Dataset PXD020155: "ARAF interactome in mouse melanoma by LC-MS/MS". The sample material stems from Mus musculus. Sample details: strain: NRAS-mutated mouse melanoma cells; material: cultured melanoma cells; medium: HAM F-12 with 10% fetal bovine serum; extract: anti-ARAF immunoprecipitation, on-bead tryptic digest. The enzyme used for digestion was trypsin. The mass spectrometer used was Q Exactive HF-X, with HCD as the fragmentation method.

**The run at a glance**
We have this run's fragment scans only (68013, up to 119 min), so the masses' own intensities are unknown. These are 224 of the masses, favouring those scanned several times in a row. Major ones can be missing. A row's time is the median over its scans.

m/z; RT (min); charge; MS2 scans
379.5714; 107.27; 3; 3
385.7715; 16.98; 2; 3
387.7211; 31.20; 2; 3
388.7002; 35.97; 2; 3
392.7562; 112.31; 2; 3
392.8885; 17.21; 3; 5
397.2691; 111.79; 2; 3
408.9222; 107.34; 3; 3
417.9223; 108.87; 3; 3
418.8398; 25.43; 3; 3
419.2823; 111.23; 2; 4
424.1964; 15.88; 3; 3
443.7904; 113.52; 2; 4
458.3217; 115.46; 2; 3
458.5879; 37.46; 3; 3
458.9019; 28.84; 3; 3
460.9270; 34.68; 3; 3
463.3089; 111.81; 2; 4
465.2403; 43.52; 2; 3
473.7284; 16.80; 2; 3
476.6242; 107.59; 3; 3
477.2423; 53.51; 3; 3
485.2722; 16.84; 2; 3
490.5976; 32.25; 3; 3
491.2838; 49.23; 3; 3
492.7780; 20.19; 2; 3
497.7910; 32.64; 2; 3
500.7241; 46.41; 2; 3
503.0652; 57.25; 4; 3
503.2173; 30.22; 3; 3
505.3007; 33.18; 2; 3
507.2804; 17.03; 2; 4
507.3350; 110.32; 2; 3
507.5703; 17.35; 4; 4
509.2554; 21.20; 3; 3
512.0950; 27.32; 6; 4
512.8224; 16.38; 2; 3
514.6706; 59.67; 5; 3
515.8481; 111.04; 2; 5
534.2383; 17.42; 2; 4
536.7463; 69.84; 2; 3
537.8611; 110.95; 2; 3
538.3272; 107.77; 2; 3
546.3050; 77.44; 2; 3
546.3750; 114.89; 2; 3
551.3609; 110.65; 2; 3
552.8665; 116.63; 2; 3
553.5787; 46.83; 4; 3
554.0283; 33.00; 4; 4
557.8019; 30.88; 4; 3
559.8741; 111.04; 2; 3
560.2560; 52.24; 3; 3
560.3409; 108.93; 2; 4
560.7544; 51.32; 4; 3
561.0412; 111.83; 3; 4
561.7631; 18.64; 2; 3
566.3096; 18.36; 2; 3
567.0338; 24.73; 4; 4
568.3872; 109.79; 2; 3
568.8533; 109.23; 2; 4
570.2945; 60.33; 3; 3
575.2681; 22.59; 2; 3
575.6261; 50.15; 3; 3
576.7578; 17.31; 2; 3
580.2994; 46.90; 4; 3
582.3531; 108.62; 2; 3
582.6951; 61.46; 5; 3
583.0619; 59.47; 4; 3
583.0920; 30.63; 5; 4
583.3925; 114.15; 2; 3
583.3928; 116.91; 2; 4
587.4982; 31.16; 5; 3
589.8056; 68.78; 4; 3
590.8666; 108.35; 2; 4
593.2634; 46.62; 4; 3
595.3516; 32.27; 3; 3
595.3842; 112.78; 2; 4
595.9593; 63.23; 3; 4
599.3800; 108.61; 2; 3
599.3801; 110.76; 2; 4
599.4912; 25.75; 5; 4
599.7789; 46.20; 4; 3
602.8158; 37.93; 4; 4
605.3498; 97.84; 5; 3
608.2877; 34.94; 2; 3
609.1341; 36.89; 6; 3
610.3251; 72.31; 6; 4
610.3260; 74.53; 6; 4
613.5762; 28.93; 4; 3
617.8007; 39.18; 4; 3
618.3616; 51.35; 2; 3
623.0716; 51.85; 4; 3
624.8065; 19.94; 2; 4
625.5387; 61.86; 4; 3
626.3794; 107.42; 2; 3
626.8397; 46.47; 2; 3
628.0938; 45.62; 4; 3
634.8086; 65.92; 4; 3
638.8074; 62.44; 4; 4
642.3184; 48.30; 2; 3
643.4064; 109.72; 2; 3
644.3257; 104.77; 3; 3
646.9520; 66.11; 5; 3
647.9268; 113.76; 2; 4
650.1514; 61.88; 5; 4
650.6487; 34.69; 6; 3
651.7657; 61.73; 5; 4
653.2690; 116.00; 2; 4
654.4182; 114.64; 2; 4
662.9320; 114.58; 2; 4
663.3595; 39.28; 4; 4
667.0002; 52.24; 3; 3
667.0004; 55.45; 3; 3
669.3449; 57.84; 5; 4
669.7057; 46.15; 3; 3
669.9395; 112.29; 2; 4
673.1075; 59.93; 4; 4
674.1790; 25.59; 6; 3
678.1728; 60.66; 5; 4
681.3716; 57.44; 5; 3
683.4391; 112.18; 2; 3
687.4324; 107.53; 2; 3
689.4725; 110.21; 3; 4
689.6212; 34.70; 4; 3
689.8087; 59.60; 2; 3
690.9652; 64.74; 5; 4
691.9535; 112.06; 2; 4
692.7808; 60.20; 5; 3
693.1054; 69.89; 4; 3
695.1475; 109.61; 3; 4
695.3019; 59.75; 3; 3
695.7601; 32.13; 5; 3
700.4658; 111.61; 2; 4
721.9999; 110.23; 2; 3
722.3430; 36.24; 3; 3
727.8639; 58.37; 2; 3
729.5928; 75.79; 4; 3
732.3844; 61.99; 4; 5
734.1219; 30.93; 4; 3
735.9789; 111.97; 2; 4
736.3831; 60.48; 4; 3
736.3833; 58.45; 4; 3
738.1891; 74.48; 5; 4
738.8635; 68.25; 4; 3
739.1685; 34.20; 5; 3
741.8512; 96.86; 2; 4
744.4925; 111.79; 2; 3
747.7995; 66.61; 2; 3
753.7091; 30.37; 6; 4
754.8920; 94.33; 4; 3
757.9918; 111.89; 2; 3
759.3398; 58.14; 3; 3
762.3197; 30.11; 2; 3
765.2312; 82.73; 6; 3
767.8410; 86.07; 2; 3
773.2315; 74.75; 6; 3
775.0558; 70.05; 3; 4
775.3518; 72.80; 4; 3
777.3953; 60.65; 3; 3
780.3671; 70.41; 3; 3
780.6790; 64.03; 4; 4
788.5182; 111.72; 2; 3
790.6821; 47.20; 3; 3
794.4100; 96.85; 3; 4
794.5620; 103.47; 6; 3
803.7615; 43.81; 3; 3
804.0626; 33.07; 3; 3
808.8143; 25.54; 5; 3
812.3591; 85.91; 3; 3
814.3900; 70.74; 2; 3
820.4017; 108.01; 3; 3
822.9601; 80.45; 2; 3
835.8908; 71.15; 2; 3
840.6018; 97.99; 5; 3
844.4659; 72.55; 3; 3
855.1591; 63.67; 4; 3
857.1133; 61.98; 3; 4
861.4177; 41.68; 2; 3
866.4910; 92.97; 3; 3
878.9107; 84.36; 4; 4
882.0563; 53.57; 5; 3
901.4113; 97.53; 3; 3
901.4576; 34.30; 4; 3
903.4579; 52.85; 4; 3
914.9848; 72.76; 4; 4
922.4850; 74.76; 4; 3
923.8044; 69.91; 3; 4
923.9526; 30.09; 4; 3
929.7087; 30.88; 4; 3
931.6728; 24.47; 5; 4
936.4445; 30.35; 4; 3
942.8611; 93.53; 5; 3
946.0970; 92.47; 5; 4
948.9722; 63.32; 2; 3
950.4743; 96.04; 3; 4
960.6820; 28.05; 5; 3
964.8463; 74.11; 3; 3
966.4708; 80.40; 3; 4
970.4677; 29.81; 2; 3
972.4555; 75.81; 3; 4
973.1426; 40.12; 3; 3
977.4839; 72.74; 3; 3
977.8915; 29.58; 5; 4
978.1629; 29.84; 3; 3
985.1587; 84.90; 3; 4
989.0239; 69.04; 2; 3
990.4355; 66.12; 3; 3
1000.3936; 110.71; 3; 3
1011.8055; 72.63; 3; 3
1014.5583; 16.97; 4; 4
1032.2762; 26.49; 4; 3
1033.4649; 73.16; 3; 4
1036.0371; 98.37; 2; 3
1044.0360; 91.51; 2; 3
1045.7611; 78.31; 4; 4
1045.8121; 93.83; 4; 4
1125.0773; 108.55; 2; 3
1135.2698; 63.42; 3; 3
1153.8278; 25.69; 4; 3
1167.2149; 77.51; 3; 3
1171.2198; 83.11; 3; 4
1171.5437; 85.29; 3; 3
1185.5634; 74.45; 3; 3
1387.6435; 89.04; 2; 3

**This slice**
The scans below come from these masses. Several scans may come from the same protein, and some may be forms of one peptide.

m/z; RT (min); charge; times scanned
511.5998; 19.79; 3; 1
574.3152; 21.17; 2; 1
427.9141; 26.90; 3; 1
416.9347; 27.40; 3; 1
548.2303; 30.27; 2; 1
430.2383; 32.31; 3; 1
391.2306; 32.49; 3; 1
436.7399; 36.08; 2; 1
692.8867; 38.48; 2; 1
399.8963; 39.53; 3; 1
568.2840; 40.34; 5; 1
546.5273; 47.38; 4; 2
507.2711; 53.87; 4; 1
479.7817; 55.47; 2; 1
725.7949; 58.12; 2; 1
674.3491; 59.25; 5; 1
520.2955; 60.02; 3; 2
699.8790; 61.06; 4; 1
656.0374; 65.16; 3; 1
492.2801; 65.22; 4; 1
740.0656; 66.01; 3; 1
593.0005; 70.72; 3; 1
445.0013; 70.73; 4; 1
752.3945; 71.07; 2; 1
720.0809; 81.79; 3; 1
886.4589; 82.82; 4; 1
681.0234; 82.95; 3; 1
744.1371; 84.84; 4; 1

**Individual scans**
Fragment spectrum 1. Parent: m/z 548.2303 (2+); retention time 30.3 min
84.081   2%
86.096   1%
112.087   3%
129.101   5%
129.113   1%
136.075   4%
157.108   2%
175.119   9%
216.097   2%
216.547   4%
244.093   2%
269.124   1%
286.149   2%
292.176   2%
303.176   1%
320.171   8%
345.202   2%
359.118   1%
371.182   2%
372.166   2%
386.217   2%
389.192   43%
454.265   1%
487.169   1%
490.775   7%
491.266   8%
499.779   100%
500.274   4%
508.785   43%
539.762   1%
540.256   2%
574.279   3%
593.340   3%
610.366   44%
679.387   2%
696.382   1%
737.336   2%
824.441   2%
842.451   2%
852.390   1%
Assignment: NEDYGMGPGR
P(correct): 90%
From: Mediator of RNA polymerase II transcription subunit 12 (Med12, A2AGH6)
Assignments:
84.081   2% <?>
86.096   1% <?>
112.087   3% <imm R-NH3>
129.101   5% <?>
129.113   1% <imm R>
136.075   4% <imm Y>
157.108   2% <y1-H2O>
175.119   9% <y1>
216.097   2% <a2>
216.547   4% <?>
244.093   2% <b2>
269.124   1% <?>
286.149   2% <?>
292.176   2% <?>
303.176   1% <?>
320.171   8% <?>
345.202   2% <?>
359.118   1% <b3>
371.182   2% <?>
372.166   2% <?>
386.217   2% <y4>
389.192   43% <?>
454.265   1% <?>
487.169   1% <?>
490.775   7% <?>
491.266   8% <?>
499.779   100% <?>
500.274   4% <?>
508.785   43% <?>
539.762   1% <?>
540.256   2% <?>
574.279   3% <y6>
593.340   3% <?>
610.366   44% <?>
679.387   2% <?>
696.382   1% <?>
737.336   2% <y7>
824.441   2% <?>
842.451   2% <?>
852.390   1% <?>

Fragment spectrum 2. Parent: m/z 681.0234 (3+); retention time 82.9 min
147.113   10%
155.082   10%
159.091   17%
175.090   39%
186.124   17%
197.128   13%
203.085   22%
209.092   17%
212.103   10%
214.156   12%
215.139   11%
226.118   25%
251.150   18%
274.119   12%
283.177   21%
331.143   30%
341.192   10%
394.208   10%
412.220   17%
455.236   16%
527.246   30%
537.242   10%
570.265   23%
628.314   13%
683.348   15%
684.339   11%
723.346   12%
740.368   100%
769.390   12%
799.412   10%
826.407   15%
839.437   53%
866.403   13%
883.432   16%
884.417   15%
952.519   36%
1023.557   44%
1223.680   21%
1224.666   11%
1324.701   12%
Assignment: AMQLSWTSLALVGIDNHGK
P(correct): 99%
From: Mediator of RNA polymerase II transcription subunit 16 (Med16, Q6PGF3)
Assignments:
147.113   10% <y1>
155.082   10% <?>
159.091   17% <imm W>
175.090   39% <a2>
186.124   17% <y2-H2O>
197.128   13% <?>
203.085   22% <b2>
209.092   17% <?>
212.103   10% <?>
214.156   12% <?>
215.139   11% <?>
226.118   25% <?>
251.150   18% <?>
274.119   12% <internal-SW>
283.177   21% <?>
331.143   30% <b3>
341.192   10% <y3>
394.208   10% <?>
412.220   17% <?>
455.236   16% <y4>
527.246   30% <?>
537.242   10% <?>
570.265   23% <y5>
628.314   13% <?>
683.348   15% <y6>
684.339   11% <?>
723.346   12% <y7-NH3>
740.368   100% <y7>
769.390   12% <?>
799.412   10% <y15^2>
826.407   15% <?>
839.437   53% <y8>
866.403   13% <?>
883.432   16% <?>
884.417   15% <?>
952.519   36% <y9>
1023.557   44% <y10>
1223.680   21% <y12>
1224.666   11% <?>
1324.701   12% <?>

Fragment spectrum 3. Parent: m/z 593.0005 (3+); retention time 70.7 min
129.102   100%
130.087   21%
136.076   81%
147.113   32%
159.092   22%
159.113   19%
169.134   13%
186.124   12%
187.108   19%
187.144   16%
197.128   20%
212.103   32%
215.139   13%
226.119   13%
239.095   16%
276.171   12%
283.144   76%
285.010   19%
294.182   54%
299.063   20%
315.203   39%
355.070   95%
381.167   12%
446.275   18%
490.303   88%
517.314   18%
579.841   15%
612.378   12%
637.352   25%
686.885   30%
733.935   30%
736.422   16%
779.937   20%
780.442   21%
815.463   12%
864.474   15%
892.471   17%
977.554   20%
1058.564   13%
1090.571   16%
Assignment: FYWGHKEILIPVFK
P(correct): 99%
From: ATP-citrate synthase (Acly, Q91V92)
Assignments:
129.102   100% <y1-H2O>
130.087   21% <y1-NH3>
136.076   81% <imm Y>
147.113   32% <y1>
159.092   22% <imm W>
159.113   19% <?>
169.134   13% <?>
186.124   12% <?>
187.108   19% <?>
187.144   16% <?>
197.128   20% <y3^2>
212.103   32% <?>
215.139   13% <?>
226.119   13% <?>
239.095   16% <?>
276.171   12% <y2-H2O>
283.144   76% <a2>
285.010   19% <?>
294.182   54% <y2>
299.063   20% <?>
315.203   39% <?>
355.070   95% <?>
381.167   12% <internal-WGH>
446.275   18% <?>
490.303   88% <y4>
517.314   18% <?>
579.841   15% <?>
612.378   12% <y10^2>
637.352   25% <?>
686.885   30% <?>
733.935   30% <y12^2>
736.422   16% <?>
779.937   20% <?>
780.442   21% <?>
815.463   12% <y13^2>
864.474   15% <?>
892.471   17% <?>
977.554   20% <?>
1058.564   13% <?>
1090.571   16% <?>

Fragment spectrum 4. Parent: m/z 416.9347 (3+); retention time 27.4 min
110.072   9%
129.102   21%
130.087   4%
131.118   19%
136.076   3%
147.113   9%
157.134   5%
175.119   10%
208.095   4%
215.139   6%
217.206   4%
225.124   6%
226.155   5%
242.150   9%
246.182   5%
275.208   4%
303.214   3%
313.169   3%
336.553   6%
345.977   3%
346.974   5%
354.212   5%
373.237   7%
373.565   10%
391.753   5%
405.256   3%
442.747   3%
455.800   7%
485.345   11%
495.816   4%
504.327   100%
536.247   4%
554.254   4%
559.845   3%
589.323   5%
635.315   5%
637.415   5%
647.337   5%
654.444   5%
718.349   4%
Assignment: LQPKQPLRLR
P(correct): 99%
From: Mediator of RNA polymerase II transcription subunit 16 (Med16, Q6PGF3)
Assignments:
110.072   9% <?>
129.102   21% <?>
130.087   4% <?>
131.118   19% <?>
136.076   3% <?>
147.113   9% <?>
157.134   5% <?>
175.119   10% <y1>
208.095   4% <?>
215.139   6% <?>
217.206   4% <?>
225.124   6% <b2-NH3>
226.155   5% <internal-PK>
242.150   9% <b2>
246.182   5% <?>
275.208   4% <?>
303.214   3% <?>
313.169   3% <?>
336.553   6% <y8^3>
345.977   3% <?>
346.974   5% <?>
354.212   5% <internal-QPK>
373.237   7% <?>
373.565   10% <?>
391.753   5% <y6^2>
405.256   3% <?>
442.747   3% <?>
455.800   7% <y7^2>
485.345   11% <?>
495.816   4% <y8-NH3^2>
504.327   100% <y8^2>
536.247   4% <?>
554.254   4% <?>
559.845   3% <y9-NH3^2>
589.323   5% <?>
635.315   5% <?>
637.415   5% <y5-NH3>
647.337   5% <?>
654.444   5% <y5>
718.349   4% <?>

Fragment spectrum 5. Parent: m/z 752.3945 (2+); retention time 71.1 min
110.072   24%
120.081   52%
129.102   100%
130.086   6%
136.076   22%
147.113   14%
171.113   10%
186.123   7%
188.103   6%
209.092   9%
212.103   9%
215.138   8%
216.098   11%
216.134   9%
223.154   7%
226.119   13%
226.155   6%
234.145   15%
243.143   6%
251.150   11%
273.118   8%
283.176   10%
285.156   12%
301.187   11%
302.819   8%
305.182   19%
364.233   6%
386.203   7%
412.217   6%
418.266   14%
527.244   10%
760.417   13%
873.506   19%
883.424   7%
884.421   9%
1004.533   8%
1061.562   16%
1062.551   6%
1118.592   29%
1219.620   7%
Assignment: IGNTGGMLDNILASK
P(correct): 99%
From: ATP-citrate synthase (Acly, Q91V92)
Assignments:
110.072   24% <?>
120.081   52% <?>
129.102   100% <y1-H2O>
130.086   6% <y1-NH3>
136.076   22% <?>
147.113   14% <y1>
171.113   10% <b2>
186.123   7% <?>
188.103   6% <?>
209.092   9% <?>
212.103   9% <?>
215.138   8% <?>
216.098   11% <internal-TGG>
216.134   9% <y2-H2O>
223.154   7% <?>
226.119   13% <?>
226.155   6% <?>
234.145   15% <y2>
243.143   6% <?>
251.150   11% <?>
273.118   8% <internal-GNT>
283.176   10% <?>
285.156   12% <b3>
301.187   11% <?>
302.819   8% <?>
305.182   19% <y3>
364.233   6% <?>
386.203   7% <b4>
412.217   6% <?>
418.266   14% <y4>
527.244   10% <?>
760.417   13% <y7>
873.506   19% <y8>
883.424   7% <?>
884.421   9% <?>
1004.533   8% <?>
1061.562   16% <y10>
1062.551   6% <?>
1118.592   29% <y11>
1219.620   7% <?>

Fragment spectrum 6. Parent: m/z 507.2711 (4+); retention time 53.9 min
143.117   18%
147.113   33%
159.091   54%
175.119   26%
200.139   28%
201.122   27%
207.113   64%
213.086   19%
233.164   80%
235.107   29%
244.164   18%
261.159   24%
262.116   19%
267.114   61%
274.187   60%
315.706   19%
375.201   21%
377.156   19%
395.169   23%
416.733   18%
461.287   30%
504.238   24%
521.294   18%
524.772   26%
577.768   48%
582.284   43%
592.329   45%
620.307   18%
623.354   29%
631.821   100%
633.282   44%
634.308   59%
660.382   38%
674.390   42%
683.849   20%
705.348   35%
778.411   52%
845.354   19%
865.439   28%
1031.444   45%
Assignment: HEQVGNFARDLVAQWKK
P(correct): 90%
From: Elongin-A (Eloa, Q8CB77)
Assignments:
143.117   18% <?>
147.113   33% <y1>
159.091   54% <imm W>
175.119   26% <?>
200.139   28% <?>
201.122   27% <?>
207.113   64% <?>
213.086   19% <?>
233.164   80% <?>
235.107   29% <?>
244.164   18% <?>
261.159   24% <?>
262.116   19% <?>
267.114   61% <b2>
274.187   60% <?>
315.706   19% <?>
375.201   21% <?>
377.156   19% <b3-H2O>
395.169   23% <b3>
416.733   18% <?>
461.287   30% <y3>
504.238   24% <?>
521.294   18% <?>
524.772   26% <?>
577.768   48% <b10^2>
582.284   43% <?>
592.329   45% <?>
620.307   18% <?>
623.354   29% <?>
631.821   100% <?>
633.282   44% <?>
634.308   59% <b11^2>
660.382   38% <y5>
674.390   42% <?>
683.849   20% <b12^2>
705.348   35% <?>
778.411   52% <?>
845.354   19% <?>
865.439   28% <?>
1031.444   45% <?>

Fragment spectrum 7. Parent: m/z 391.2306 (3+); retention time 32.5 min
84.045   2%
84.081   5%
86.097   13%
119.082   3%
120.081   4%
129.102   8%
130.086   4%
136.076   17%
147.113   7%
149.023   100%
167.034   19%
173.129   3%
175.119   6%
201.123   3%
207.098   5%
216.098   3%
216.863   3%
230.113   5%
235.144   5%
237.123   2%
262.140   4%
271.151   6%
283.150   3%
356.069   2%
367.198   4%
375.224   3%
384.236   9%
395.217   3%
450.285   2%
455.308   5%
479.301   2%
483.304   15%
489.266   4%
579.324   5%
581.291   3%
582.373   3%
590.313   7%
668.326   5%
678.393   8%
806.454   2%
Assignment: NRLVVTNLDK
P(correct): 99%
From: Nck-associated protein 1 (Nckap1, P28660)
Assignments:
84.045   2% <?>
84.081   5% <imm K-NH3>
86.097   13% <imm L/I>
119.082   3% <?>
120.081   4% <?>
129.102   8% <y1-H2O>
130.086   4% <y1-NH3>
136.076   17% <?>
147.113   7% <y1>
149.023   100% <?>
167.034   19% <?>
173.129   3% <?>
175.119   6% <?>
201.123   3% <?>
207.098   5% <?>
216.098   3% <?>
216.863   3% <?>
230.113   5% <?>
235.144   5% <?>
237.123   2% <?>
262.140   4% <y2>
271.151   6% <b2>
283.150   3% <?>
356.069   2% <?>
367.198   4% <?>
375.224   3% <y3>
384.236   9% <b3>
395.217   3% <?>
450.285   2% <?>
455.308   5% <a4>
479.301   2% <?>
483.304   15% <b4>
489.266   4% <y4>
579.324   5% <?>
581.291   3% <?>
582.373   3% <b5>
590.313   7% <y5>
668.326   5% <?>
678.393   8% <?>
806.454   2% <?>
Probably co-isolated: VYTQVEFKR, 3+, precursor 390.55. Ions: y1 175.119, y3 450.285, y4 579.324, y5 678.393, y6 806.454

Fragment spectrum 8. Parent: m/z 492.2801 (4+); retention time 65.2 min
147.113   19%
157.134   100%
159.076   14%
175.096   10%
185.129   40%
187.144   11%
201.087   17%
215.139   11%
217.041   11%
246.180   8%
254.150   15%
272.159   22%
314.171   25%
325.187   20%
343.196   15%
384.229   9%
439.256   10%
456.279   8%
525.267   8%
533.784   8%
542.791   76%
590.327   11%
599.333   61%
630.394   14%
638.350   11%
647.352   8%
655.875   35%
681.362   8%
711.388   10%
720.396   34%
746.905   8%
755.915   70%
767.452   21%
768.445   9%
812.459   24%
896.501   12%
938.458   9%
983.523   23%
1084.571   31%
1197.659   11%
Assignment: ALSAIAELLTSEHERVVK
P(correct): 99%
From: Catenin delta-1 (Ctnnd1, P30999)
Assignments:
147.113   19% <y1>
157.134   100% <a2>
159.076   14% <internal-SA>
175.096   10% <?>
185.129   40% <b2>
187.144   11% <internal-LT-CO>
201.087   17% <internal-AE>
215.139   11% <internal-LT>
217.041   11% <?>
246.180   8% <y2>
254.150   15% <b3-H2O>
272.159   22% <b3>
314.171   25% <internal-IAE>
325.187   20% <b4-H2O>
343.196   15% <b4>
384.229   9% <y6^2>
439.256   10% <?>
456.279   8% <b5>
525.267   8% <?>
533.784   8% <y9-H2O^2>
542.791   76% <y9^2>
590.327   11% <y10-H2O^2>
599.333   61% <y10^2>
630.394   14% <y5>
638.350   11% <b7-H2O>
647.352   8% <?>
655.875   35% <y11^2>
681.362   8% <?>
711.388   10% <y12-H2O^2>
720.396   34% <y12^2>
746.905   8% <y13-H2O^2>
755.915   70% <y13^2>
767.452   21% <y6>
768.445   9% <?>
812.459   24% <y14^2>
896.501   12% <y7>
938.458   9% <?>
983.523   23% <y8>
1084.571   31% <y9>
1197.659   11% <y10>

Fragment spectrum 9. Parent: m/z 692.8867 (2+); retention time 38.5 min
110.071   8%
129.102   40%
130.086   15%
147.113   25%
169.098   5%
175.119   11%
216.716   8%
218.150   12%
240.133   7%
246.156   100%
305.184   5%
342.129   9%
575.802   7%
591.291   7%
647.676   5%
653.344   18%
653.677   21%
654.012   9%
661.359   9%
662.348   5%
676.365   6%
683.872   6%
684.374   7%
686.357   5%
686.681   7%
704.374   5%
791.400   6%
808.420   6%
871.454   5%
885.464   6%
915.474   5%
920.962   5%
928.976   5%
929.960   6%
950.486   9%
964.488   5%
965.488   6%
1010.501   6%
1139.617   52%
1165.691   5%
Assignment: AASGALRNLAVDAR
P(correct): 60%
From: Catenin delta-1 (Ctnnd1, P30999), if the peptide is right
Assignments:
110.071   8% <?>
129.102   40% <?>
130.086   15% <?>
147.113   25% <?>
169.098   5% <?>
175.119   11% <y1>
216.716   8% <?>
218.150   12% <?>
240.133   7% <?>
246.156   100% <y2>
305.184   5% <?>
342.129   9% <?>
575.802   7% <?>
591.291   7% <?>
647.676   5% <?>
653.344   18% <?>
653.677   21% <?>
654.012   9% <?>
661.359   9% <?>
662.348   5% <?>
676.365   6% <?>
683.872   6% <precursor-H2O^2>
684.374   7% <precursor-NH3^2>
686.357   5% <?>
686.681   7% <?>
704.374   5% <?>
791.400   6% <?>
808.420   6% <?>
871.454   5% <?>
885.464   6% <?>
915.474   5% <?>
920.962   5% <?>
928.976   5% <?>
929.960   6% <?>
950.486   9% <?>
964.488   5% <?>
965.488   6% <?>
1010.501   6% <?>
1139.617   52% <b12>
1165.691   5% <?>

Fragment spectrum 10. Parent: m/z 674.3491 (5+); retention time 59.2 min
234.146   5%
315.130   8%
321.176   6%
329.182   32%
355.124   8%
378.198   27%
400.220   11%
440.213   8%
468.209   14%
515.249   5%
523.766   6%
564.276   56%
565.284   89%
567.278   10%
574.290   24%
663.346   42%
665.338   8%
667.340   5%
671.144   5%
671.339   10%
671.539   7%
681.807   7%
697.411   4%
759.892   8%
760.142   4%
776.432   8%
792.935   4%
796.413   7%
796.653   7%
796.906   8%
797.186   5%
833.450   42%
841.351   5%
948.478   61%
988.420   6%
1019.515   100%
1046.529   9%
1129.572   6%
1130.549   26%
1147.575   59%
Assignment: unknown
Part of the spectrum fits: SIQADGLVWGSSK, 2+, precursor 674.35. Ions: y2 234.146, y3 321.176, b3 329.182, y4 378.198, b4 400.220, b5 515.249, y5 564.276, y6 663.346, y7 776.432, y8 833.450, y9 948.478, y10 1019.515, y11 1147.575

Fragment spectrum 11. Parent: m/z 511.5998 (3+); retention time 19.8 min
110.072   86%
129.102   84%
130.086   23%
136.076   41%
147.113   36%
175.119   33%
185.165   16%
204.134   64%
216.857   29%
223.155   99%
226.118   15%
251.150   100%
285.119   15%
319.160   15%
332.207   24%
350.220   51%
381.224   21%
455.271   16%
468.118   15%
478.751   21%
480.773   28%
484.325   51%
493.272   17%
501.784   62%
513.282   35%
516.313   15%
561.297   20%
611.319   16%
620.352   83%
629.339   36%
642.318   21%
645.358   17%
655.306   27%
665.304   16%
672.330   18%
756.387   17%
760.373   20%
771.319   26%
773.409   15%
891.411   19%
Assignment: RQGISSMQESGPKK
P(correct): 90%
From: General transcription factor IIE subunit 2 (Gtf2e2, Q9D902)
Assignments:
110.072   86% <?>
129.102   84% <y1-H2O>
130.086   23% <y1-NH3>
136.076   41% <?>
147.113   36% <y1>
175.119   33% <?>
185.165   16% <?>
204.134   64% <?>
216.857   29% <?>
223.155   99% <?>
226.118   15% <?>
251.150   100% <?>
285.119   15% <?>
319.160   15% <?>
332.207   24% <?>
350.220   51% <?>
381.224   21% <?>
455.271   16% <b4>
468.118   15% <?>
478.751   21% <?>
480.773   28% <?>
484.325   51% <?>
493.272   17% <?>
501.784   62% <?>
513.282   35% <?>
516.313   15% <y5>
561.297   20% <?>
611.319   16% <b6-H2O>
620.352   83% <?>
629.339   36% <b6>
642.318   21% <?>
645.358   17% <y6>
655.306   27% <?>
665.304   16% <?>
672.330   18% <?>
756.387   17% <y7-NH3>
760.373   20% <b7>
771.319   26% <?>
773.409   15% <y7>
891.411   19% <?>
Probably co-isolated: HLVYESDQNKDGK, 3+, precursor 511.58. Ions: y2 204.134, b2 251.150, y3 319.160, b3 350.220, b4 513.282, y5 561.297, y8 891.411

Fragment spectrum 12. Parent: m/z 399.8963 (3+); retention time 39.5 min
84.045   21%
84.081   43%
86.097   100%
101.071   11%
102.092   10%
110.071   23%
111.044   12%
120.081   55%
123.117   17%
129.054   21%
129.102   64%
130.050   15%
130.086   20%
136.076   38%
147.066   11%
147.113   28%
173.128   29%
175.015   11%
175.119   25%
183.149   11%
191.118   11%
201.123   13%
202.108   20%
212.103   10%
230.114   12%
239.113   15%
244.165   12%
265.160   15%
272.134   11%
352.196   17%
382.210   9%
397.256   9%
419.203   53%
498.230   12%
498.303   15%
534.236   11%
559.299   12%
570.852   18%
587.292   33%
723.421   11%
Assignment: DRFPAITHLK
P(correct): 99%
From: Mediator of RNA polymerase II transcription subunit 16 (Med16, Q6PGF3)
Assignments:
84.045   21% <?>
84.081   43% <imm K-NH3>
86.097   100% <imm L/I>
101.071   11% <?>
102.092   10% <?>
110.071   23% <imm H>
111.044   12% <?>
120.081   55% <imm F>
123.117   17% <?>
129.054   21% <?>
129.102   64% <y1-H2O>
130.050   15% <?>
130.086   20% <y1-NH3>
136.076   38% <?>
147.066   11% <?>
147.113   28% <y1>
173.128   29% <?>
175.015   11% <?>
175.119   25% <?>
183.149   11% <?>
191.118   11% <?>
201.123   13% <?>
202.108   20% <?>
212.103   10% <?>
230.114   12% <?>
239.113   15% <?>
244.165   12% <?>
265.160   15% <?>
272.134   11% <b2>
352.196   17% <internal-ITH>
382.210   9% <?>
397.256   9% <y3>
419.203   53% <b3>
498.230   12% <?>
498.303   15% <y4>
534.236   11% <?>
559.299   12% <a5>
570.852   18% <?>
587.292   33% <b5>
723.421   11% <?>

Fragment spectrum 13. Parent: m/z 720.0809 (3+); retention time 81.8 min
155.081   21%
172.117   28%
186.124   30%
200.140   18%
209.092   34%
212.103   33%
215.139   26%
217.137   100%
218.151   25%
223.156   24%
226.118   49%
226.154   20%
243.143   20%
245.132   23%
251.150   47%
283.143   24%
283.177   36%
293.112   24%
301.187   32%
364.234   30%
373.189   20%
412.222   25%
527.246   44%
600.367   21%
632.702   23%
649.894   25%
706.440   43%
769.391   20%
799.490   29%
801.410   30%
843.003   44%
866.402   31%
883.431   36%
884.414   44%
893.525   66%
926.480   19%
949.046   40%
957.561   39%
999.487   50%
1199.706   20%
Assignment: MLQTSSVLVSGLRGLGVEIAK
P(correct): 90%
From: Ubiquitin-like modifier-activating enzyme 1 (Uba1, Q02053)
Assignments:
155.081   21% <?>
172.117   28% <?>
186.124   30% <?>
200.140   18% <y2-H2O>
209.092   34% <?>
212.103   33% <?>
215.139   26% <?>
217.137   100% <a2>
218.151   25% <y2>
223.156   24% <?>
226.118   49% <?>
226.154   20% <?>
243.143   20% <?>
245.132   23% <b2>
251.150   47% <?>
283.143   24% <?>
283.177   36% <?>
293.112   24% <?>
301.187   32% <?>
364.234   30% <?>
373.189   20% <b3>
412.222   25% <?>
527.246   44% <?>
600.367   21% <y12^2>
632.702   23% <?>
649.894   25% <y13^2>
706.440   43% <y14^2>
769.391   20% <?>
799.490   29% <y16^2>
801.410   30% <?>
843.003   44% <y17^2>
866.402   31% <?>
883.431   36% <?>
884.414   44% <?>
893.525   66% <y18^2>
926.480   19% <?>
949.046   40% <y19-NH3^2>
957.561   39% <y19^2>
999.487   50% <?>
1199.706   20% <y12>

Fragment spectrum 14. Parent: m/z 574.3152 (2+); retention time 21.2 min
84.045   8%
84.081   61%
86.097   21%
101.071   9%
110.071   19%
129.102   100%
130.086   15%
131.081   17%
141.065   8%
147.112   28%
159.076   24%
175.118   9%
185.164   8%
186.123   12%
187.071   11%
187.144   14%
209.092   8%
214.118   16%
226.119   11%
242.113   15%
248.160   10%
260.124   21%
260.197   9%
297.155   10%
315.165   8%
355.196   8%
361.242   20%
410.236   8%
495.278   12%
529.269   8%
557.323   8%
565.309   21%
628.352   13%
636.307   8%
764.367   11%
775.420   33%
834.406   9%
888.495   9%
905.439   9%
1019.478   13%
Assignment: SATLFSRHTK
P(correct): 99%
From: ATP-citrate synthase (Acly, Q91V92)
Assignments:
84.045   8% <?>
84.081   61% <imm K-NH3>
86.097   21% <imm L/I>
101.071   9% <?>
110.071   19% <imm H>
129.102   100% <y1-H2O>
130.086   15% <y1-NH3>
131.081   17% <a2>
141.065   8% <b2-H2O>
147.112   28% <y1>
159.076   24% <b2>
175.118   9% <?>
185.164   8% <?>
186.123   12% <?>
187.071   11% <?>
187.144   14% <?>
209.092   8% <?>
214.118   16% <?>
226.119   11% <?>
242.113   15% <b3-H2O>
248.160   10% <y2>
260.124   21% <b3>
260.197   9% <?>
297.155   10% <?>
315.165   8% <?>
355.196   8% <b4-H2O>
361.242   20% <?>
410.236   8% <?>
495.278   12% <y8^2>
529.269   8% <?>
557.323   8% <?>
565.309   21% <precursor-H2O^2>
628.352   13% <y5>
636.307   8% <?>
764.367   11% <?>
775.420   33% <y6>
834.406   9% <?>
888.495   9% <y7>
905.439   9% <?>
1019.478   13% <?>

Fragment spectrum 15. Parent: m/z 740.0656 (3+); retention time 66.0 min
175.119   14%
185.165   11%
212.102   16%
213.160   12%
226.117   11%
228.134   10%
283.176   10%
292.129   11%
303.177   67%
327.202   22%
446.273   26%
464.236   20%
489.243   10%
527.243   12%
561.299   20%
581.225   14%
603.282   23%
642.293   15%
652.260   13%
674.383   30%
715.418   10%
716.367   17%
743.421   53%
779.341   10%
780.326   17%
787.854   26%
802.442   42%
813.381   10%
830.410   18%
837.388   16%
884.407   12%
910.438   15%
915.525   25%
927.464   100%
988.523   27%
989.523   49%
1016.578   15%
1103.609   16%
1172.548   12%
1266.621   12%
Assignment: FGRAPTLPSSTSTLQLDGLTR
P(correct): 90%
From: Mediator of RNA polymerase II transcription subunit 16 (Med16, Q6PGF3)
Assignments:
175.119   14% <y1>
185.165   11% <?>
212.102   16% <?>
213.160   12% <?>
226.117   11% <?>
228.134   10% <?>
283.176   10% <?>
292.129   11% <?>
303.177   67% <?>
327.202   22% <?>
446.273   26% <y4>
464.236   20% <?>
489.243   10% <?>
527.243   12% <?>
561.299   20% <y5>
581.225   14% <?>
603.282   23% <?>
642.293   15% <?>
652.260   13% <?>
674.383   30% <y6>
715.418   10% <?>
716.367   17% <?>
743.421   53% <b7>
779.341   10% <?>
780.326   17% <?>
787.854   26% <?>
802.442   42% <y7>
813.381   10% <?>
830.410   18% <?>
837.388   16% <?>
884.407   12% <?>
910.438   15% <?>
915.525   25% <y8>
927.464   100% <?>
988.523   27% <?>
989.523   49% <?>
1016.578   15% <y9>
1103.609   16% <y10>
1172.548   12% <?>
1266.621   12% <?>

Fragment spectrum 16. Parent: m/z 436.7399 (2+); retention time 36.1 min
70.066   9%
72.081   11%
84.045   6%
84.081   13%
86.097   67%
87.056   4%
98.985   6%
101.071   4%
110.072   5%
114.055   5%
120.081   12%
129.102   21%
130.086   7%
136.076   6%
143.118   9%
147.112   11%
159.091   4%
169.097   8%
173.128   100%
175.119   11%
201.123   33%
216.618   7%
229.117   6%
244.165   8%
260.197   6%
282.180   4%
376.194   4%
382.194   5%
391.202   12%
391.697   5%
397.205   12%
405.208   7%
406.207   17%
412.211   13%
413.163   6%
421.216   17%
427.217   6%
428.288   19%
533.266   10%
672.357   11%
Assignment: SLDEPALK
P(correct): 95%
From: Mediator of RNA polymerase II transcription subunit 16 (Med16, Q6PGF3)
Assignments:
70.066   9% <imm P>
72.081   11% <?>
84.045   6% <imm E-H2O>
84.081   13% <imm K-NH3>
86.097   67% <imm L/I>
87.056   4% <?>
98.985   6% <?>
101.071   4% <?>
110.072   5% <?>
114.055   5% <?>
120.081   12% <?>
129.102   21% <y1-H2O>
130.086   7% <y1-NH3>
136.076   6% <?>
143.118   9% <?>
147.112   11% <y1>
159.091   4% <?>
169.097   8% <internal-PA>
173.128   100% <a2>
175.119   11% <?>
201.123   33% <b2>
216.618   7% <?>
229.117   6% <internal-LD>
244.165   8% <?>
260.197   6% <y2>
282.180   4% <internal-PAL>
376.194   4% <?>
382.194   5% <?>
391.202   12% <?>
391.697   5% <?>
397.205   12% <?>
405.208   7% <?>
406.207   17% <?>
412.211   13% <?>
413.163   6% <?>
421.216   17% <?>
427.217   6% <?>
428.288   19% <y4>
533.266   10% <?>
672.357   11% <y6>

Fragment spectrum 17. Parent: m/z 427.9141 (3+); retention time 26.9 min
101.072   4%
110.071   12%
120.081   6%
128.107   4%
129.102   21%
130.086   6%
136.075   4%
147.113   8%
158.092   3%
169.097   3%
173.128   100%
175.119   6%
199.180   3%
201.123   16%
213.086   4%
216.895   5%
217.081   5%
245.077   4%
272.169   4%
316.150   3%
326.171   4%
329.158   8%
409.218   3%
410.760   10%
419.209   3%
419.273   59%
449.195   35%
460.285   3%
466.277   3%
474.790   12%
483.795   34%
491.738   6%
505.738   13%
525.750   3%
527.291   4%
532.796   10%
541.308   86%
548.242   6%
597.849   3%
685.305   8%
Assignment: SLDEPALKRPR
P(correct): 99%
From: Mediator of RNA polymerase II transcription subunit 16 (Med16, Q6PGF3)
Assignments:
101.072   4% <?>
110.071   12% <?>
120.081   6% <?>
128.107   4% <?>
129.102   21% <?>
130.086   6% <?>
136.075   4% <?>
147.113   8% <?>
158.092   3% <y1-NH3>
169.097   3% <internal-PA>
173.128   100% <a2>
175.119   6% <y1>
199.180   3% <?>
201.123   16% <b2>
213.086   4% <?>
216.895   5% <?>
217.081   5% <internal-DE-CO>
245.077   4% <internal-DE>
272.169   4% <y2>
316.150   3% <b3>
326.171   4% <?>
329.158   8% <?>
409.218   3% <?>
410.760   10% <y7-NH3^2>
419.209   3% <?>
419.273   59% <y7^2>
449.195   35% <?>
460.285   3% <?>
466.277   3% <?>
474.790   12% <y8-H2O^2>
483.795   34% <y8^2>
491.738   6% <?>
505.738   13% <?>
525.750   3% <?>
527.291   4% <?>
532.796   10% <y9-NH3^2>
541.308   86% <y9^2>
548.242   6% <?>
597.849   3% <y10^2>
685.305   8% <?>

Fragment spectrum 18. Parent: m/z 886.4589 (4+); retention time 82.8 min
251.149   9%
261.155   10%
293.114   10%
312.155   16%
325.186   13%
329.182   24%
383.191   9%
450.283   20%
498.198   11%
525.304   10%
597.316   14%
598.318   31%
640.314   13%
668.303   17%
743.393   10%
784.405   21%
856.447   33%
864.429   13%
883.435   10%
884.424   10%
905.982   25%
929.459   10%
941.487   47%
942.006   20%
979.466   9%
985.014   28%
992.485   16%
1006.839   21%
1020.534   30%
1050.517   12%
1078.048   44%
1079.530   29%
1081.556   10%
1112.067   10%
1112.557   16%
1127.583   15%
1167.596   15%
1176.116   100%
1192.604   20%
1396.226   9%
Assignment: TVQPVPMGPDGLPVDASAVSNNYIQTLGRDFRK
P(correct): 90%
From: Catenin delta-1 (Ctnnd1, P30999)
Assignments:
251.149   9% <?>
261.155   10% <?>
293.114   10% <?>
312.155   16% <b3-NH3>
325.186   13% <internal-VQP>
329.182   24% <b3>
383.191   9% <internal-PDGL>
450.283   20% <y3>
498.198   11% <internal-PMGPD>
525.304   10% <b5>
597.316   14% <?>
598.318   31% <?>
640.314   13% <?>
668.303   17% <?>
743.393   10% <?>
784.405   21% <y21^3>
856.447   33% <y14^2>
864.429   13% <?>
883.435   10% <?>
884.424   10% <?>
905.982   25% <y15^2>
929.459   10% <?>
941.487   47% <?>
942.006   20% <?>
979.466   9% <?>
985.014   28% <y17^2>
992.485   16% <?>
1006.839   21% <y28^3>
1020.534   30% <y18^2>
1050.517   12% <?>
1078.048   44% <y19^2>
1079.530   29% <?>
1081.556   10% <?>
1112.067   10% <?>
1112.557   16% <?>
1127.583   15% <y20^2>
1167.596   15% <y21-NH3^2>
1176.116   100% <y21^2>
1192.604   20% <b12>
1396.226   9% <?>

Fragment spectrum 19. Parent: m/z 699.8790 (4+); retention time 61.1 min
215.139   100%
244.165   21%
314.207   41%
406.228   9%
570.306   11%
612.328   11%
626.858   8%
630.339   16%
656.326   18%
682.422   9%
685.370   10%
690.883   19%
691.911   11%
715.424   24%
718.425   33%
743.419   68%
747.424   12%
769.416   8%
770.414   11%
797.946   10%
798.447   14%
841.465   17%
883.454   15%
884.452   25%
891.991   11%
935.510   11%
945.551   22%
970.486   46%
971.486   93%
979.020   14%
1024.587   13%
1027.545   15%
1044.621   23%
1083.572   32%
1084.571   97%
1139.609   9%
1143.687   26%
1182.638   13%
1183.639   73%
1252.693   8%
Compared with scan 15, the neutral mass is about 578.31 Da heavier. Shared peaks include that scan's b7. Moved by the same mass: scan 15's y4 to 1024.587 (y10 here), y5 to 1139.609 (y11 here), y6 to 1252.693 (y12 here).
Assignment: FGRAPTLPSSTSTLQLDGLTRAPGQPK
P(correct): 99%
From: Mediator of RNA polymerase II transcription subunit 16 (Med16, Q6PGF3)
Assignments:
215.139   100% <?>
244.165   21% <y2>
314.207   41% <?>
406.228   9% <?>
570.306   11% <y11^2>
612.328   11% <b6-H2O>
626.858   8% <y12^2>
630.339   16% <b6>
656.326   18% <?>
682.422   9% <?>
685.370   10% <y20^3>
690.883   19% <y13^2>
691.911   11% <?>
715.424   24% <a7>
718.425   33% <?>
743.419   68% <b7>
747.424   12% <y14^2>
769.416   8% <?>
770.414   11% <?>
797.946   10% <y15^2>
798.447   14% <y15^2 iso1>
841.465   17% <y16^2>
883.454   15% <?>
884.452   25% <?>
891.991   11% <y17^2>
935.510   11% <y18^2>
945.551   22% <?>
970.486   46% <?>
971.486   93% <?>
979.020   14% <y19^2>
1024.587   13% <y10>
1027.545   15% <y20^2>
1044.621   23% <?>
1083.572   32% <?>
1084.571   97% <?>
1139.609   9% <y11>
1143.687   26% <?>
1182.638   13% <?>
1183.639   73% <?>
1252.693   8% <y12>
Probably co-isolated: KQVVNIPSFIVR, 2+, precursor 700.42. Ions: b6 682.422, y6 718.425, y8 945.551, y9 1044.621, y10 1143.687

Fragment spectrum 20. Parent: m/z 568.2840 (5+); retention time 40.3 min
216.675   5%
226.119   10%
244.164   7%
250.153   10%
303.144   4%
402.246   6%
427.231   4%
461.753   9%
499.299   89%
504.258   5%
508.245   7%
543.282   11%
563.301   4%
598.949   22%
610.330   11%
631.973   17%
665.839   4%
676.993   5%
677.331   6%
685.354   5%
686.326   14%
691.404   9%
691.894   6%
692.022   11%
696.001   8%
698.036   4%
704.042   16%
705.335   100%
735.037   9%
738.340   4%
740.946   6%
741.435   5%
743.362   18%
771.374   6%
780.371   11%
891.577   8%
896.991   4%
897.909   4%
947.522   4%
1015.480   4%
Assignment: YRPSMEGYRAPSRQDVYGPQPQVR
P(correct): 90%
From: Catenin delta-1 (Ctnnd1, P30999)
Assignments:
216.675   5% <?>
226.119   10% <internal-PQ>
244.164   7% <?>
250.153   10% <y4^2>
303.144   4% <b2-NH3>
402.246   6% <y3>
427.231   4% <?>
461.753   9% <?>
499.299   89% <y4>
504.258   5% <b4>
508.245   7% <?>
543.282   11% <?>
563.301   4% <?>
598.949   22% <b15^3>
610.330   11% <y5-NH3>
631.973   17% <b16^3>
665.839   4% <?>
676.993   5% <?>
677.331   6% <?>
685.354   5% <?>
686.326   14% <b17^3>
691.404   9% <?>
691.894   6% <?>
692.022   11% <y18^3>
696.001   8% <?>
698.036   4% <?>
704.042   16% <?>
705.335   100% <b18^3>
735.037   9% <y19^3>
738.340   4% <?>
740.946   6% <?>
741.435   5% <?>
743.362   18% <?>
771.374   6% <?>
780.371   11% <b20^3>
891.577   8% <?>
896.991   4% <?>
897.909   4% <?>
947.522   4% <?>
1015.480   4% <?>

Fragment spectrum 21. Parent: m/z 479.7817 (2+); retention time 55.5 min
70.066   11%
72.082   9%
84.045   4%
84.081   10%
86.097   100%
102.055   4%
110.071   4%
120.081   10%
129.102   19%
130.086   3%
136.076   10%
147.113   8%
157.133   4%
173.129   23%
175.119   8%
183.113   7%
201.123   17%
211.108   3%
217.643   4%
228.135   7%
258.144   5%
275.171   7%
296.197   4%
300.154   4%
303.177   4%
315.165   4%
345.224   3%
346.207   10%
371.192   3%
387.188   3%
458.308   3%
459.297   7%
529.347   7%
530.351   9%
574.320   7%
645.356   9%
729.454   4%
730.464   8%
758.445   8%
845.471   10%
Assignment: ISLADIAQK
P(correct): 99%
From: 26S proteasome non-ATPase regulatory subunit 3 (Psmd3, P14685)
Assignments:
70.066   11% <?>
72.082   9% <?>
84.045   4% <imm Q-NH3>
84.081   10% <imm K-NH3>
86.097   100% <imm L/I>
102.055   4% <?>
110.071   4% <?>
120.081   10% <?>
129.102   19% <y1-H2O>
130.086   3% <y1-NH3>
136.076   10% <?>
147.113   8% <y1>
157.133   4% <?>
173.129   23% <a2>
175.119   8% <?>
183.113   7% <b2-H2O>
201.123   17% <b2>
211.108   3% <?>
217.643   4% <?>
228.135   7% <?>
258.144   5% <y2-NH3>
275.171   7% <y2>
296.197   4% <b3-H2O>
300.154   4% <internal-LAD>
303.177   4% <?>
315.165   4% <?>
345.224   3% <?>
346.207   10% <y3>
371.192   3% <internal-ADIA>
387.188   3% <internal-SLAD>
458.308   3% <?>
459.297   7% <y4>
529.347   7% <?>
530.351   9% <?>
574.320   7% <y5>
645.356   9% <y6>
729.454   4% <?>
730.464   8% <?>
758.445   8% <y7>
845.471   10% <y8>
Probably co-isolated: LNSLAIGLR, 2+, precursor 478.80. Ions: y1 175.119, b2 228.135, b3 315.165, y3 345.224, y4 458.308, y5 529.347

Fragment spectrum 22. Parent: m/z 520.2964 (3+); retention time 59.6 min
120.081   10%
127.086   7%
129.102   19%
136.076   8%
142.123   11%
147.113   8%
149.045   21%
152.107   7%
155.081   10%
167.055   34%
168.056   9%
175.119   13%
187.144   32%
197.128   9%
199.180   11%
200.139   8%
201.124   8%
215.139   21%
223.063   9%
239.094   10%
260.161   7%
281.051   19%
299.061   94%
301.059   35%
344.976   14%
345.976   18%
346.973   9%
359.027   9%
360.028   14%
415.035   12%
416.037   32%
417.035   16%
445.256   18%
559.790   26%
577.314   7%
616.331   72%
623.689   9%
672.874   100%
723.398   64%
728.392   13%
Assignment: LTILNDRGVGMLTR
P(correct): 99%
From: Nck-associated protein 1 (Nckap1, P28660)
Assignments:
120.081   10% <?>
127.086   7% <?>
129.102   19% <?>
136.076   8% <?>
142.123   11% <?>
147.113   8% <?>
149.045   21% <?>
152.107   7% <?>
155.081   10% <?>
167.055   34% <?>
168.056   9% <?>
175.119   13% <y1>
187.144   32% <a2>
197.128   9% <b2-H2O>
199.180   11% <?>
200.139   8% <?>
201.124   8% <?>
215.139   21% <b2>
223.063   9% <?>
239.094   10% <?>
260.161   7% <?>
281.051   19% <?>
299.061   94% <?>
301.059   35% <?>
344.976   14% <?>
345.976   18% <?>
346.973   9% <?>
359.027   9% <?>
360.028   14% <?>
415.035   12% <?>
416.037   32% <?>
417.035   16% <?>
445.256   18% <y8^2>
559.790   26% <y10^2>
577.314   7% <y5>
616.331   72% <y11^2>
623.689   9% <?>
672.874   100% <y12^2>
723.398   64% <y13^2>
728.392   13% <?>

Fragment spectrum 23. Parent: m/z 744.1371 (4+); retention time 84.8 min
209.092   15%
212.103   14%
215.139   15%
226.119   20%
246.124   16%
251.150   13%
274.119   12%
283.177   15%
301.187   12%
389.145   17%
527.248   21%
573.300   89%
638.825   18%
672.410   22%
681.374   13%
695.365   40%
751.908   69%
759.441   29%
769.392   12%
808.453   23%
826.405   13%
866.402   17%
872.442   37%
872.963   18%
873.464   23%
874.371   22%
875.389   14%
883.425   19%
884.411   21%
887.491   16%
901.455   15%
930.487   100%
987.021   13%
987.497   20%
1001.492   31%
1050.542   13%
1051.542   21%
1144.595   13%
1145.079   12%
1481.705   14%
Assignment: LLDNHDQRGLGGILLEDIEEGLPNSQK
P(correct): 90%
From: General transcription factor IIE subunit 2 (Gtf2e2, Q9D902)
Assignments:
209.092   15% <?>
212.103   14% <internal-PN>
215.139   15% <?>
226.119   20% <?>
246.124   16% <?>
251.150   13% <?>
274.119   12% <?>
283.177   15% <?>
301.187   12% <?>
389.145   17% <?>
527.248   21% <?>
573.300   89% <y5>
638.825   18% <b12^2>
672.410   22% <?>
681.374   13% <?>
695.365   40% <b13^2>
751.908   69% <b14^2>
759.441   29% <?>
769.392   12% <?>
808.453   23% <b15^2>
826.405   13% <?>
866.402   17% <?>
872.442   37% <y8>
872.963   18% <b16^2>
873.464   23% <b16^2 iso1>
874.371   22% <?>
875.389   14% <?>
883.425   19% <?>
884.411   21% <?>
887.491   16% <?>
901.455   15% <?>
930.487   100% <b17^2>
987.021   13% <b18^2>
987.497   20% <?>
1001.492   31% <y9>
1050.542   13% <?>
1051.542   21% <b19^2>
1144.595   13% <b21^2>
1145.079   12% <?>
1481.705   14% <?>

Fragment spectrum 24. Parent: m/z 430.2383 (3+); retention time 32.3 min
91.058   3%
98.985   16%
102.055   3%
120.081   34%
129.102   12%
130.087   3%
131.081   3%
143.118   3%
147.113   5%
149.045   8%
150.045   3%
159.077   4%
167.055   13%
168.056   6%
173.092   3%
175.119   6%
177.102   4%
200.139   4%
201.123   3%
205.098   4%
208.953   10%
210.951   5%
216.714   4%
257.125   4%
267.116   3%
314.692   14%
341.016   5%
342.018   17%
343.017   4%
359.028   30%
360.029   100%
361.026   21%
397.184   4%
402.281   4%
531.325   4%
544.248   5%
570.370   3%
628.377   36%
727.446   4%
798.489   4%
Assignment: FGTGGAAVPEKVR
P(correct): 99%
From: Elongin-A (Eloa, Q8CB77)
Assignments:
91.058   3% <?>
98.985   16% <?>
102.055   3% <imm E>
120.081   34% <imm F>
129.102   12% <?>
130.087   3% <?>
131.081   3% <?>
143.118   3% <?>
147.113   5% <?>
149.045   8% <?>
150.045   3% <?>
159.077   4% <?>
167.055   13% <?>
168.056   6% <?>
173.092   3% <?>
175.119   6% <y1>
177.102   4% <a2>
200.139   4% <?>
201.123   3% <?>
205.098   4% <b2>
208.953   10% <?>
210.951   5% <?>
216.714   4% <?>
257.125   4% <internal-GGAA>
267.116   3% <?>
314.692   14% <y5^2>
341.016   5% <?>
342.018   17% <?>
343.017   4% <?>
359.028   30% <?>
360.029   100% <?>
361.026   21% <?>
397.184   4% <?>
402.281   4% <y3>
531.325   4% <y4>
544.248   5% <b7-H2O>
570.370   3% <?>
628.377   36% <y5>
727.446   4% <y6>
798.489   4% <y7>

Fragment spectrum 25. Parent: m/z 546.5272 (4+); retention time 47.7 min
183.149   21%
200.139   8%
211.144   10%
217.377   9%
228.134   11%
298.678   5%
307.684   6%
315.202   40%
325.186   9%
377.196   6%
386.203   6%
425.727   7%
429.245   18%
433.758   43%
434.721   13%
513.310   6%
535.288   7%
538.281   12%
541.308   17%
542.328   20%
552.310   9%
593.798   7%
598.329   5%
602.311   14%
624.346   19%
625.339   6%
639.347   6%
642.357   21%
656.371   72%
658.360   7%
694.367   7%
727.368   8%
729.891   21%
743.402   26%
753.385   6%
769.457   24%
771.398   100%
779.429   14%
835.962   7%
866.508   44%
Assignment: no reliable match
Part of the spectrum fits: GVREVTEPLNLNPAK, 3+, precursor 546.31. Ions: y3 315.202, y4 429.245, b5 541.308, y5 542.328, b6 642.357, y6 656.371, y7 769.457, b7 771.398, y8 866.508

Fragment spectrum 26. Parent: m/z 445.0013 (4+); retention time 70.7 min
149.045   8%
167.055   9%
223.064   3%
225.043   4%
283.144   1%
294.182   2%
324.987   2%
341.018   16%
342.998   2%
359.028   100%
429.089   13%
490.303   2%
Assignment: FYWGHKEILIPVFK
P(correct): 60%
From: ATP-citrate synthase (Acly, Q91V92), if the peptide is right
Assignments:
149.045   8% <?>
167.055   9% <?>
223.064   3% <?>
225.043   4% <?>
283.144   1% <a2>
294.182   2% <y2>
324.987   2% <?>
341.018   16% <?>
342.998   2% <?>
359.028   100% <?>
429.089   13% <?>
490.303   2% <y4>

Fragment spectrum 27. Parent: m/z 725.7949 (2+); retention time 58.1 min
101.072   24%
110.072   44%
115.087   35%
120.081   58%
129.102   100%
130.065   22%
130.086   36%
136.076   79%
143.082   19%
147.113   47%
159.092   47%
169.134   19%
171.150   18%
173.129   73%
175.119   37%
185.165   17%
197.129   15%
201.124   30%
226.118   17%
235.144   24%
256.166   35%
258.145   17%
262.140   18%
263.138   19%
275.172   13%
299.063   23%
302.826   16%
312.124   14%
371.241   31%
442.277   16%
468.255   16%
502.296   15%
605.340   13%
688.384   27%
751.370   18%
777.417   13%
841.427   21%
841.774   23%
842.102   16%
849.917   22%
Assignment: unassigned

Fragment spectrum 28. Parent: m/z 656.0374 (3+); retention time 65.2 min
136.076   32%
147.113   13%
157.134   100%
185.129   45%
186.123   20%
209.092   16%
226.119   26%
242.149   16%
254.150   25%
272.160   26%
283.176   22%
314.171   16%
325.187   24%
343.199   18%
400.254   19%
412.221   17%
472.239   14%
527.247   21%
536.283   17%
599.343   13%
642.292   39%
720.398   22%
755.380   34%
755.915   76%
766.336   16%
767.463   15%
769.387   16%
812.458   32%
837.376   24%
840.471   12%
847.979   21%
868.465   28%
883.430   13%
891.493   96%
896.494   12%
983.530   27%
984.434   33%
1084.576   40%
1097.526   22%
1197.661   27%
Same neutral mass as scan 8, at another charge and at about the same time. Recurring here: that scan's y6, y7, y8, y9, y10, y12^2, y13^2 and y14^2.
Assignment: ALSAIAELLTSEHERVVK
P(correct): 99%
From: Catenin delta-1 (Ctnnd1, P30999)
Assignments:
136.076   32% <?>
147.113   13% <y1>
157.134   100% <a2>
185.129   45% <b2>
186.123   20% <?>
209.092   16% <?>
226.119   26% <?>
242.149   16% <?>
254.150   25% <b3-H2O>
272.160   26% <b3>
283.176   22% <?>
314.171   16% <internal-IAE>
325.187   24% <b4-H2O>
343.199   18% <b4>
400.254   19% <?>
412.221   17% <?>
472.239   14% <?>
527.247   21% <?>
536.283   17% <?>
599.343   13% <?>
642.292   39% <?>
720.398   22% <y12^2>
755.380   34% <?>
755.915   76% <y13^2>
766.336   16% <?>
767.463   15% <y6>
769.387   16% <?>
812.458   32% <y14^2>
837.376   24% <?>
840.471   12% <?>
847.979   21% <y15^2>
868.465   28% <?>
883.430   13% <?>
891.493   96% <y16^2>
896.494   12% <y7>
983.530   27% <y8>
984.434   33% <?>
1084.576   40% <y9>
1097.526   22% <?>
1197.661   27% <y10>

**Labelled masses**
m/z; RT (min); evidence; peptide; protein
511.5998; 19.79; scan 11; RQGISSMQESGPKK; Gtf2e2
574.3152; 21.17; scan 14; SATLFSRHTK; Acly
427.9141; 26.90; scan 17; SLDEPALKRPR; Med16
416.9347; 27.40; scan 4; LQPKQPLRLR; Med16
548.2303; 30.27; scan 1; NEDYGMGPGR; Med12
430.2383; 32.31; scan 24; FGTGGAAVPEKVR; Eloa
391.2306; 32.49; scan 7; NRLVVTNLDK; Nckap1
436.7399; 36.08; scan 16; SLDEPALK; Med16
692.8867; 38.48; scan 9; AASGALRNLAVDAR (uncertain); Ctnnd1, if the peptide is right
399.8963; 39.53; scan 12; DRFPAITHLK; Med16
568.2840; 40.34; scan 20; YRPSMEGYRAPSRQDVYGPQPQVR; Ctnnd1
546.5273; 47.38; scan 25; no label; -
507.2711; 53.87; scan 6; HEQVGNFARDLVAQWKK; Eloa
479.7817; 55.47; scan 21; ISLADIAQK; Psmd3
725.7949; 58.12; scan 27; no label; -
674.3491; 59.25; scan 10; no label; -
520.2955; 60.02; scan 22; LTILNDRGVGMLTR; Nckap1
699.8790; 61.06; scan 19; FGRAPTLPSSTSTLQLDGLTRAPGQPK; Med16
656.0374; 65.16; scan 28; ALSAIAELLTSEHERVVK; Ctnnd1
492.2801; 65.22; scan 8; ALSAIAELLTSEHERVVK; Ctnnd1
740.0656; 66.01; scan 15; FGRAPTLPSSTSTLQLDGLTR; Med16
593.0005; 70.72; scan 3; FYWGHKEILIPVFK; Acly
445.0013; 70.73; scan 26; FYWGHKEILIPVFK (uncertain); Acly, if the peptide is right
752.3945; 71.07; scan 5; IGNTGGMLDNILASK; Acly
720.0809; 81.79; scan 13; MLQTSSVLVSGLRGLGVEIAK; Uba1
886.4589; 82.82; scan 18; TVQPVPMGPDGLPVDASAVSNNYIQTLGRDFRK; Ctnnd1
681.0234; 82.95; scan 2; AMQLSWTSLALVGIDNHGK; Med16
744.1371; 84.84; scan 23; LLDNHDQRGLGGILLEDIEEGLPNSQK; Gtf2e2

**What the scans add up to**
- Scans 2, 4, 12, 15, 16, 17 and 19: 7 peptides of Mediator of RNA polymerase II transcription subunit 16 (Med16, Q6PGF3). These scans cover residues 263-272, 400-410, 420-438 and 729-765 of its 828 residues.
- Scans 3, 5 and 14: 3 peptides of ATP-citrate synthase (Acly, Q91V92). These scans cover residues 479-488, 531-544 and 626-640 of its 1091 residues. Scan 26 may belong here too.
- Scans 6 and 24: 2 peptides of Elongin-A (Eloa, Q8CB77). These scans cover residues 58-74 and 682-694 of its 773 residues.
- Scans 7 and 22: 2 peptides of Nck-associated protein 1 (Nckap1, P28660). These scans cover residues 17-30 and 668-677 of its 1128 residues.
- Scans 8, 18, 20 and 28: 3 peptides of Catenin delta-1 (Ctnnd1, P30999). These scans cover residues 152-184, 241-264 and 711-728 of its 938 residues. Scan 9 may belong here too.
- Scans 11 and 23: 2 peptides of General transcription factor IIE subunit 2 (Gtf2e2, Q9D902). These scans cover residues 155-181 and 240-253 of its 292 residues.